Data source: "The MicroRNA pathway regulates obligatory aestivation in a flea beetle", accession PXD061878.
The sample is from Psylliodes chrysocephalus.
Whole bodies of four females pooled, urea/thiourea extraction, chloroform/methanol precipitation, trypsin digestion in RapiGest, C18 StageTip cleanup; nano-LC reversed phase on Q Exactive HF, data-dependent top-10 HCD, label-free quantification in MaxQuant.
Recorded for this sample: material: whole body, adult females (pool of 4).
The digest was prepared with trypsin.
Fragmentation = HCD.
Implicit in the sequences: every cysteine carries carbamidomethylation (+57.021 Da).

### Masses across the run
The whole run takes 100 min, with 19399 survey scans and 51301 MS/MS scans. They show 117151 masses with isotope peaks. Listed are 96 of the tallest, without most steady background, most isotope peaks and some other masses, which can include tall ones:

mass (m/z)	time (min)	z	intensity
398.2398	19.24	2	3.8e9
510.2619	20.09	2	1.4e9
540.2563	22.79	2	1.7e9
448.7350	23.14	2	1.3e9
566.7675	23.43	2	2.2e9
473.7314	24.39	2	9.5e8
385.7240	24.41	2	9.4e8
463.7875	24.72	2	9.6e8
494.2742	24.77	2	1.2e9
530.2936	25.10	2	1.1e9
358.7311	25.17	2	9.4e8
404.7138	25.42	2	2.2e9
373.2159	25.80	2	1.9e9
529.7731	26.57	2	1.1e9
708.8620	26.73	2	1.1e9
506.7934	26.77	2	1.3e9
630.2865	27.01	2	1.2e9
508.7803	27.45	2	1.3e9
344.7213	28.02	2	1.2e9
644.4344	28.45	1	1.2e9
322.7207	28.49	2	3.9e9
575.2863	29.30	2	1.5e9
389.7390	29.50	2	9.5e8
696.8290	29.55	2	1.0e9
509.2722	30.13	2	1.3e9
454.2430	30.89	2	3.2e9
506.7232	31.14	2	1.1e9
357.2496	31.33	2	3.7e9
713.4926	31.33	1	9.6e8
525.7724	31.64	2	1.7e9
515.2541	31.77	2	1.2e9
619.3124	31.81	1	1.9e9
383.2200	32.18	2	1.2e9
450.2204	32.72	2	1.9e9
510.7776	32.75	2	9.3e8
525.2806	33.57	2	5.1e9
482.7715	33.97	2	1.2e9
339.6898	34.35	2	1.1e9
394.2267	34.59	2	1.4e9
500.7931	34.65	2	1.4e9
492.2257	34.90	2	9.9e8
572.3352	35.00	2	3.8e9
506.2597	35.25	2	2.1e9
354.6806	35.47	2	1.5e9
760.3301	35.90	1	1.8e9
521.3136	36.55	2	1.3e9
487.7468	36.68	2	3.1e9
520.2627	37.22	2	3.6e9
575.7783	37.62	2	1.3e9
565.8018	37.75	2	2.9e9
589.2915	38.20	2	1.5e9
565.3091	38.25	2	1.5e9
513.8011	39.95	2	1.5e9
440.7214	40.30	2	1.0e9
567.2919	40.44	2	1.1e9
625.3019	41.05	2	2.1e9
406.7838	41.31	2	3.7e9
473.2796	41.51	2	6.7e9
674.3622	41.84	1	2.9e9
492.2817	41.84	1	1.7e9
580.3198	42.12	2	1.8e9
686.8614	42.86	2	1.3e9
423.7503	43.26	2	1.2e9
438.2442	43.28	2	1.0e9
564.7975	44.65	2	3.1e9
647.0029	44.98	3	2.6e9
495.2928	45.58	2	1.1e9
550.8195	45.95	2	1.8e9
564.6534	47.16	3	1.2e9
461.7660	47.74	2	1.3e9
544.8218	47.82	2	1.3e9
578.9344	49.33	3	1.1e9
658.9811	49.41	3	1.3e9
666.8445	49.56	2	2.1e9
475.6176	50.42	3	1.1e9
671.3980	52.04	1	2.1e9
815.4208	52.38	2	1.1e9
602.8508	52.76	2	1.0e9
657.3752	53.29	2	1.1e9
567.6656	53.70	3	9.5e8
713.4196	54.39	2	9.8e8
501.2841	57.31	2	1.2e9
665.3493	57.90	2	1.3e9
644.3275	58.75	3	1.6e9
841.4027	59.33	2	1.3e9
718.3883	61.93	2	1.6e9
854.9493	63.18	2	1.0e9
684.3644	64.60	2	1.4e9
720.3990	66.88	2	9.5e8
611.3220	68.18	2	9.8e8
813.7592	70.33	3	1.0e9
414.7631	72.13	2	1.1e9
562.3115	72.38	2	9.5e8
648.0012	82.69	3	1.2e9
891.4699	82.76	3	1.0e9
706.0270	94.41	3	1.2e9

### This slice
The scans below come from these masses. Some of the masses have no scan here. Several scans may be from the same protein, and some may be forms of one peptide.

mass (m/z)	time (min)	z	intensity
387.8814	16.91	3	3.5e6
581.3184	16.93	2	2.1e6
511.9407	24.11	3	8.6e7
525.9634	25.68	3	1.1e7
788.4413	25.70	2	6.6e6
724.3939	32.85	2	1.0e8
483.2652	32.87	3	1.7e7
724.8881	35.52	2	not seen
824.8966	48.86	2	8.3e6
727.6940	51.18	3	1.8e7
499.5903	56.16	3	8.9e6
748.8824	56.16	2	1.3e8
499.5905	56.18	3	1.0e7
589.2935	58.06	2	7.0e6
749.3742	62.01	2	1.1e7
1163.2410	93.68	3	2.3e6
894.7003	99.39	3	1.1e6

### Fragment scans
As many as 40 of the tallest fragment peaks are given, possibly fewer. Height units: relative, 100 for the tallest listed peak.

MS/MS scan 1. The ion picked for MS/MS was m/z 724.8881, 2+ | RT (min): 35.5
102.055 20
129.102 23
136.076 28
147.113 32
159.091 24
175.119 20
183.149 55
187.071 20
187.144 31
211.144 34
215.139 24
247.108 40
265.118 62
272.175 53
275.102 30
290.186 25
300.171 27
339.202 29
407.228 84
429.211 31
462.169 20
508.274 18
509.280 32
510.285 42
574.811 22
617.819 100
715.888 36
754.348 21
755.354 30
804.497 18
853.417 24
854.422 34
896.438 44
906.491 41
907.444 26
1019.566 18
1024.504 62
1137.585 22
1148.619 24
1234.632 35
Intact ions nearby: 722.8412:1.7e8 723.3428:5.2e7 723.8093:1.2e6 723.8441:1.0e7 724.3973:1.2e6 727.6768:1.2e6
Call: LTPLQYQ[Deamidated]VTQEK
Confidence: uncertain
Other contenders: LTPLQYQVTQ[Deamidated]EK (outside chance)
These differ only in where the modification sits.
Source protein: Peptide-methionine (R)-S-oxide reductase (PSYICH_LOCUS863, A0A9P0CBJ6), if the peptide is right
Interpreted peaks (top candidate):
y1: 147.113
y7: 896.438
y8: 1024.504
y9: 1137.585
y10: 1234.632
y10^2: 617.819
b2: 215.139
y1-H2O: 129.102
a2: 187.144
int PLQ: 339.202
immonium E: 102.055
immonium Y: 136.076

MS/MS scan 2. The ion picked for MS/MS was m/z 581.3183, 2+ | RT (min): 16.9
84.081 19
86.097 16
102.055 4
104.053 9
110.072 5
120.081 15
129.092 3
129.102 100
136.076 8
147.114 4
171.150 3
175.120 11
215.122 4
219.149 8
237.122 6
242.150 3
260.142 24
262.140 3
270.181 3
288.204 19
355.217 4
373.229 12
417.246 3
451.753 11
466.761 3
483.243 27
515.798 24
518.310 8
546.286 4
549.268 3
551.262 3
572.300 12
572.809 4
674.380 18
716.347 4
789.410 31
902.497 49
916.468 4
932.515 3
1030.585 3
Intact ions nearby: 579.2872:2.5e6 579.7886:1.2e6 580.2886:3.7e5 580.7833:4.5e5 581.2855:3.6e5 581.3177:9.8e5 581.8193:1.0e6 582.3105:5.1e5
Call: MKIDKEELR
Confidence: secure
Other contenders: none in contention
Source protein: Peptide-methionine (R)-S-oxide reductase (PSYICH_LOCUS863, A0A9P0CBJ6)
Interpreted peaks:
y1: 175.120
y2: 288.204
y3: 417.246
y4: 546.286
y5: 674.380
y6: 789.410
y7: 902.497
y7^2: 451.753
y8: 1030.585
y8^2: 515.798
b2: 260.142
b3: 373.229
b3-H2O: 355.217
precursor-NH3^2: 572.809
immonium K-NH3: 84.081
immonium L/I: 86.097
immonium E: 102.055
immonium M: 104.053

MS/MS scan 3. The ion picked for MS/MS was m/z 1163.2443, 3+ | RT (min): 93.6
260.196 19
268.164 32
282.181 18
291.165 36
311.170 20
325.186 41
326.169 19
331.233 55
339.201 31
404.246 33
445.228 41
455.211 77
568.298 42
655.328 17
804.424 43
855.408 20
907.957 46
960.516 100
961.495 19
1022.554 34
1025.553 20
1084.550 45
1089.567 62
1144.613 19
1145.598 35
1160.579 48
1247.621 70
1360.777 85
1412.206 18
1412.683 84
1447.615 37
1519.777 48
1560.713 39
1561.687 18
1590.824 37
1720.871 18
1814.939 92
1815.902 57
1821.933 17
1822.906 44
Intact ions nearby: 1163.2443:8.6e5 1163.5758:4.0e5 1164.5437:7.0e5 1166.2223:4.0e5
Call: IEEGTVSLEDMENIIPDIELSAEGVDQMVALK
Confidence: probable
Other contenders: none in contention
Source protein: PWWP domain-containing protein (PSYICH_LOCUS14805, A0A9P0GLU6)
Interpreted peaks:
y2: 260.196
y3: 331.233
y7: 804.424
y9: 960.516
y10: 1089.567
y11: 1160.579
y12: 1247.621
y17: 1814.939
y17^2: 907.957
b13: 1447.615
b14: 1560.713
int IPD: 326.169
int PDIE: 455.211
int PDIEL: 568.298
int PDIELS: 655.328

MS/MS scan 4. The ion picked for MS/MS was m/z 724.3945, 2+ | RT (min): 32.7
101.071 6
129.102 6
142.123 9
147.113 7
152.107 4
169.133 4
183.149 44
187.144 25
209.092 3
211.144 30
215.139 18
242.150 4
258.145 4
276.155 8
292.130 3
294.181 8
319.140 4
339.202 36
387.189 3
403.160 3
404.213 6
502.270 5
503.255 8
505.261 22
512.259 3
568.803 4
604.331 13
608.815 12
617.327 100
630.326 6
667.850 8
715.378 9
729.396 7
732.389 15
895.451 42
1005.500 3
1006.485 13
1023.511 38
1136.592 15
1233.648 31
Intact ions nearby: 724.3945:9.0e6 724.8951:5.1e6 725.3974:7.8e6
Call: LTPLQYQVTQEK
Confidence: secure
Other contenders: none in contention
Source protein: Peptide-methionine (R)-S-oxide reductase (PSYICH_LOCUS863, A0A9P0CBJ6)
Interpreted peaks:
y1: 147.113
y2: 276.155
y3: 404.213
y4: 505.261
y5: 604.331
y6: 732.389
y7: 895.451
y8: 1023.511
y8^2: 512.259
y9: 1136.592
y9^2: 568.803
y10: 1233.648
y10^2: 617.327
y11^2: 667.850
b2: 215.139
y1-H2O: 129.102
y2-H2O: 258.145
y3-NH3: 387.189
y8-H2O: 1005.500
y8-NH3: 1006.485
y8-H2O^2: 503.255
y10-NH3^2: 608.815
b3-H2O: 294.181
a2: 187.144
int PL-CO: 183.149
int PL: 211.144
int LQ: 242.150
int QY: 292.130
int PLQ: 339.202
int PLQY: 502.270
int PLQYQ: 630.326
int PLQYQV: 729.396
immonium Q: 101.071

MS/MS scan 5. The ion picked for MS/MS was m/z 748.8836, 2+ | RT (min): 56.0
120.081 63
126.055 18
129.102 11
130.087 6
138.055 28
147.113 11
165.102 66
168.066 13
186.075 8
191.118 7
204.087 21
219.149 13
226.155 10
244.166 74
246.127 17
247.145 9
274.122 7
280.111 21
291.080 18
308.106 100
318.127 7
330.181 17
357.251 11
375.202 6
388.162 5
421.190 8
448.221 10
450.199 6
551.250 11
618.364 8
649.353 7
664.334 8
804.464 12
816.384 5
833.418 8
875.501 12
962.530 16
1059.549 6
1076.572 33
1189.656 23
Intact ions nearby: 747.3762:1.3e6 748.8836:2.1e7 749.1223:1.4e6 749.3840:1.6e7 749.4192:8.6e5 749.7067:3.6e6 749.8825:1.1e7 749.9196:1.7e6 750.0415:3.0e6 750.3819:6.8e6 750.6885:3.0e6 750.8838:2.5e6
Call: FCINSASVNFIPK
Confidence: secure
Other contenders: none in contention
Source protein: Peptide-methionine (R)-S-oxide reductase (PSYICH_LOCUS863, A0A9P0CBJ6)
Interpreted peaks:
y1: 147.113
y2: 244.166
y3: 357.251
y5: 618.364
y7: 804.464
y8: 875.501
y9: 962.530
y10: 1076.572
y11: 1189.656
b2: 308.106
b3: 421.190
y1-H2O: 129.102
y1-NH3: 130.087
y2-H2O: 226.155
y10-NH3: 1059.549
a2: 280.111
int CI-CO: 246.127
int CI: 274.122
int NFI: 375.202
int CIN: 388.162
int SVNF: 448.221
immonium F: 120.081

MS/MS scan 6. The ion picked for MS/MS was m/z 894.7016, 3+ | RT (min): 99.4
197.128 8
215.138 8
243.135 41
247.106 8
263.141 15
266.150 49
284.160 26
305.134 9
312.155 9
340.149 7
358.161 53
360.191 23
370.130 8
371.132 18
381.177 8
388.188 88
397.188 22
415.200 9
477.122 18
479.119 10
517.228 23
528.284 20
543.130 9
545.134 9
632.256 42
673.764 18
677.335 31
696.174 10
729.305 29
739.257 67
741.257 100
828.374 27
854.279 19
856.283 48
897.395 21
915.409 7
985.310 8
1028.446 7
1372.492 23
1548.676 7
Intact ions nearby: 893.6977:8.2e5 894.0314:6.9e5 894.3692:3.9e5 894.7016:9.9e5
Call: unidentified

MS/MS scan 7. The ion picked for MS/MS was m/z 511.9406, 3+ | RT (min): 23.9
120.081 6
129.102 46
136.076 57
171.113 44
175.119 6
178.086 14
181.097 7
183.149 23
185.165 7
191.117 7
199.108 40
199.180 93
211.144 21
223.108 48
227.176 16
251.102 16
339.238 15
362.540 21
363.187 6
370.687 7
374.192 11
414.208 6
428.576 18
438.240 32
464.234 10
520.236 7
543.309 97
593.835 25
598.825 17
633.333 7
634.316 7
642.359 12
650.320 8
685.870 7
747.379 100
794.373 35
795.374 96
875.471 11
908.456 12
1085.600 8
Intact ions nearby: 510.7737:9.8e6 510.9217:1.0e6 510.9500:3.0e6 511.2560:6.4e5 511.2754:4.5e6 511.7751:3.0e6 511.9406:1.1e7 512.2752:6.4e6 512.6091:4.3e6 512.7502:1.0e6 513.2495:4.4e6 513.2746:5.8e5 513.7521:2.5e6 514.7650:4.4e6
Call: no peptide assigned

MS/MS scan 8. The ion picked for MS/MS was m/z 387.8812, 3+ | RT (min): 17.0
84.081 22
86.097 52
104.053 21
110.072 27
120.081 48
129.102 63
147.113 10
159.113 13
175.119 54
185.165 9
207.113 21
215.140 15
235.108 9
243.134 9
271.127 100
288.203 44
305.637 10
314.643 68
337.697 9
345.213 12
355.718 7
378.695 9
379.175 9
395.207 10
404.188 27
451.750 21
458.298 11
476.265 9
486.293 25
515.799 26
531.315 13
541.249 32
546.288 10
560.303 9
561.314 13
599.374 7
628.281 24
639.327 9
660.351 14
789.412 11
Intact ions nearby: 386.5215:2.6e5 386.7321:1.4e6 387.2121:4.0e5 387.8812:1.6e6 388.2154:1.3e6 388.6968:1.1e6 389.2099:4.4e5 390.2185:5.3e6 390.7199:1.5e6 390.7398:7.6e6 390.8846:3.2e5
Same neutral mass as scan 2, at another charge and at about the same time. Recurring here: scan 2's y1, y2, y4, y6, y7^2 and y8^2.
Call: MKIDKEELR
Confidence: secure
Other contenders: none in contention
Source protein: Peptide-methionine (R)-S-oxide reductase (PSYICH_LOCUS863, A0A9P0CBJ6)
Interpreted peaks:
y1: 175.119
y2: 288.203
y4: 546.288
y5^2: 337.697
y6: 789.412
y6^2: 395.207
y7^2: 451.750
y8^2: 515.799
immonium K-NH3: 84.081
immonium L/I: 86.097
immonium M: 104.053

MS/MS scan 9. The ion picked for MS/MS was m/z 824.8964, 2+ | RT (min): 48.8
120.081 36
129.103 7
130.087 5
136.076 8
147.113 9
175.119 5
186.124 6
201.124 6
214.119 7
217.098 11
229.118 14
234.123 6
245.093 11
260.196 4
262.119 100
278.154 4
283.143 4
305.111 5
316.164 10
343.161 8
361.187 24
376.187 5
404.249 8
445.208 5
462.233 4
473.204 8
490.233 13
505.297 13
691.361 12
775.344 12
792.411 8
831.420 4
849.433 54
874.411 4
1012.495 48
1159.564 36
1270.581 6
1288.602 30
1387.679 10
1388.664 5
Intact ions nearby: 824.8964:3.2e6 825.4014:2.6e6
Call: FNVEFYGTGETGSIK
Confidence: secure
Other contenders: none in contention
Source protein: PWWP domain-containing protein (PSYICH_LOCUS14805, A0A9P0GLU6)
Interpreted peaks:
y1: 147.113
y2: 260.196
y4: 404.249
y5: 505.297
y7: 691.361
y8: 792.411
y9: 849.433
y10: 1012.495
y11: 1159.564
y12: 1288.602
y13: 1387.679
b2: 262.119
b3: 361.187
b4: 490.233
y1-H2O: 129.103
y1-NH3: 130.087
y9-H2O: 831.420
y12-H2O: 1270.581
b2-NH3: 245.093
b4-NH3: 473.204
a2: 234.123
a4: 462.233
int NV-CO: 186.124
int SI: 201.124
int NV: 214.119
int VE: 229.118
int NVE: 343.161
int VEF: 376.187
immonium F: 120.081
immonium Y: 136.076

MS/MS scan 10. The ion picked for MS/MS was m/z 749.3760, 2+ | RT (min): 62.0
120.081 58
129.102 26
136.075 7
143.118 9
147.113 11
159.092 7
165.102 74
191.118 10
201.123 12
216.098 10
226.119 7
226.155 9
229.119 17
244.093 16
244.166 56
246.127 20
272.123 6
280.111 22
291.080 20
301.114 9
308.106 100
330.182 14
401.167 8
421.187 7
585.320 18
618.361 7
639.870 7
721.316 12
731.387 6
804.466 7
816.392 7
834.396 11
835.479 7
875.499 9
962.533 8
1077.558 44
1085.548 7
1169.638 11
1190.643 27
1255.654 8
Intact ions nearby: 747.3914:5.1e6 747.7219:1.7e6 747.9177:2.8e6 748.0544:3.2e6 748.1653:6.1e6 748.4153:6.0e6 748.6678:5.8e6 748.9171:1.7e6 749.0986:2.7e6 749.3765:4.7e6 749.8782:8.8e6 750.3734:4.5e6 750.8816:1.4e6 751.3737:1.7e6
Against scan 5, the neutral mass is about 0.98 Da heavier. Recurring here: scan 5's b2, b3, y1, y2, y5, y7, y8 and y9. Moved by the same mass: that scan's y10 to 1077.558, y11 to 1190.643.
Call: FCIN[Deamidated]SASVNFIPK
Confidence: secure
Other contenders: none in contention
Source protein: Peptide-methionine (R)-S-oxide reductase (PSYICH_LOCUS863, A0A9P0CBJ6)
Interpreted peaks:
y1: 147.113
y2: 244.166
y5: 618.361
y7: 804.466
y8: 875.499
y9: 962.533
y10: 1077.558
y11: 1190.643
b2: 308.106
b3: 421.187
y1-H2O: 129.102
y2-H2O: 226.155
a2: 280.111
int IN[Deamidated]-CO: 201.123
int IN[Deamidated]: 229.119
immonium F: 120.081

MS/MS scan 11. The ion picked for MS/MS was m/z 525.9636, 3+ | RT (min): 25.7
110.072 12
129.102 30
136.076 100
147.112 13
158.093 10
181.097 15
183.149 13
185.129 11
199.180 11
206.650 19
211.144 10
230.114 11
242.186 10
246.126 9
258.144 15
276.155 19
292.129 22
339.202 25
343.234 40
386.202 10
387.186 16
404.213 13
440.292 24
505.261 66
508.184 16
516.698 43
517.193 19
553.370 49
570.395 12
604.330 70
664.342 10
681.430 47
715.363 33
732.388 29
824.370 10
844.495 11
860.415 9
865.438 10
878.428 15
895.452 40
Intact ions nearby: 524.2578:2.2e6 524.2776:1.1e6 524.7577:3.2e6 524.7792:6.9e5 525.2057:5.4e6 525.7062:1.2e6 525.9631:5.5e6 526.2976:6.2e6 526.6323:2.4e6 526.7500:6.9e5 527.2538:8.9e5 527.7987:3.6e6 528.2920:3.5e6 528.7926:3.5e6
Compared with scan 4, the neutral mass is about 128.09 Da heavier. The peaks in common include that scan's y1, y2, y3, y4, y5, y6 and y7. Shifted by that mass: that scan's b2 to 343.234 (b3 here).
Call: KLTPLQYQVTQEK
Confidence: secure
Other contenders: none in contention
Source protein: Peptide-methionine (R)-S-oxide reductase (PSYICH_LOCUS863, A0A9P0CBJ6)
Interpreted peaks:
y1: 147.112
y2: 276.155
y3: 404.213
y4: 505.261
y5: 604.330
y6: 732.388
y7: 895.452
b2: 242.186
b3: 343.234
b5: 553.370
b6: 681.430
b7: 844.495
y1-H2O: 129.102
y2-H2O: 258.144
y3-H2O: 386.202
y3-NH3: 387.186
y6-NH3: 715.363
y7-NH3: 878.428
int PL-CO: 183.149
int PL: 211.144
int TQ: 230.114
int QY: 292.129
int PLQ: 339.202
immonium Y: 136.076

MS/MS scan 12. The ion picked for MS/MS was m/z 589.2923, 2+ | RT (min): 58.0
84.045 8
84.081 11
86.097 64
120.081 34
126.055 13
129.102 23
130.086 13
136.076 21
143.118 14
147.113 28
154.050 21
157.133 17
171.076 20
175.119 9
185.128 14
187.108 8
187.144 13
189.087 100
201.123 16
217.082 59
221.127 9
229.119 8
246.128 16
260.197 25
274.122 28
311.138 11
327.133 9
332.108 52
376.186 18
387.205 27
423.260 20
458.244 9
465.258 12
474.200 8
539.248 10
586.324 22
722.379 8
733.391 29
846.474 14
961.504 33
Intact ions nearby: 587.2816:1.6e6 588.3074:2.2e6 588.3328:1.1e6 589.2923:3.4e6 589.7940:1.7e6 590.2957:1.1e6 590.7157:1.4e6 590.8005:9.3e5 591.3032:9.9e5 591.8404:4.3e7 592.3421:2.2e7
Call: SEDLFYYLK
Confidence: secure
Other contenders: none in contention
Source protein: PWWP domain-containing protein (PSYICH_LOCUS14805, A0A9P0GLU6)
Interpreted peaks:
y1: 147.113
y2: 260.197
y3: 423.260
y4: 586.324
y5: 733.391
y6: 846.474
y7: 961.504
b2: 217.082
b3: 332.108
y1-H2O: 129.102
y1-NH3: 130.086
a2: 189.087
int DL-CO: 201.123
int DL: 229.119
int FY: 311.138
int YY: 327.133
int DLF: 376.186
int FYY: 474.200
int DLFY: 539.248
immonium E-H2O: 84.045
immonium K-NH3: 84.081
immonium L/I: 86.097
immonium F: 120.081
immonium Y: 136.076

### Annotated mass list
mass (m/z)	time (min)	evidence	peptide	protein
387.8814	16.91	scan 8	MKIDKEELR	Peptide-methionine (R)-S-oxide reductase (A0A9P0CBJ6)
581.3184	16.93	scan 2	MKIDKEELR	Peptide-methionine (R)-S-oxide reductase (A0A9P0CBJ6)
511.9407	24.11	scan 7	unknown	-
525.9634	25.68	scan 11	KLTPLQYQVTQEK	Peptide-methionine (R)-S-oxide reductase (A0A9P0CBJ6)
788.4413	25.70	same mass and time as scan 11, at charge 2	KLTPLQYQVTQEK	Peptide-methionine (R)-S-oxide reductase (A0A9P0CBJ6)
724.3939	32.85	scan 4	LTPLQYQVTQEK	Peptide-methionine (R)-S-oxide reductase (A0A9P0CBJ6)
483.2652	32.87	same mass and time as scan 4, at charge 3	LTPLQYQVTQEK	Peptide-methionine (R)-S-oxide reductase (A0A9P0CBJ6)
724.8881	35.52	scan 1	LTPLQYQ[Deamidated]VTQEK (only a guess)	Peptide-methionine (R)-S-oxide reductase (A0A9P0CBJ6), if the peptide is right
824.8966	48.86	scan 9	FNVEFYGTGETGSIK	PWWP domain-containing protein (A0A9P0GLU6)
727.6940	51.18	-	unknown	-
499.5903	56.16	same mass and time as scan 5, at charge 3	FCINSASVNFIPK	Peptide-methionine (R)-S-oxide reductase (A0A9P0CBJ6)
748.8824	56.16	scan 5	FCINSASVNFIPK	Peptide-methionine (R)-S-oxide reductase (A0A9P0CBJ6)
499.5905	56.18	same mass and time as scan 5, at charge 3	FCINSASVNFIPK	Peptide-methionine (R)-S-oxide reductase (A0A9P0CBJ6)
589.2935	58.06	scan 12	SEDLFYYLK	PWWP domain-containing protein (A0A9P0GLU6)
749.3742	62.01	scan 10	FCIN[Deamidated]SASVNFIPK	Peptide-methionine (R)-S-oxide reductase (A0A9P0CBJ6)
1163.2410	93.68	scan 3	IEEGTVSLEDMENIIPDIELSAEGVDQMVALK	PWWP domain-containing protein (A0A9P0GLU6)
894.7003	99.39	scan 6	unknown	-

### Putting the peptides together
- Scans 2, 4, 5, 8, 10 and 11: 4 peptides of Peptide-methionine (R)-S-oxide reductase (PSYICH_LOCUS863, A0A9P0CBJ6). These scans cover residues 5-13, 15-27 and 125-137 of its 138 residues. Scan 1 may belong here too.
- Scans 3, 9 and 12: 3 peptides of PWWP domain-containing protein (PSYICH_LOCUS14805, A0A9P0GLU6). These scans cover residues 34-57 and 339-370 of its 565 residues.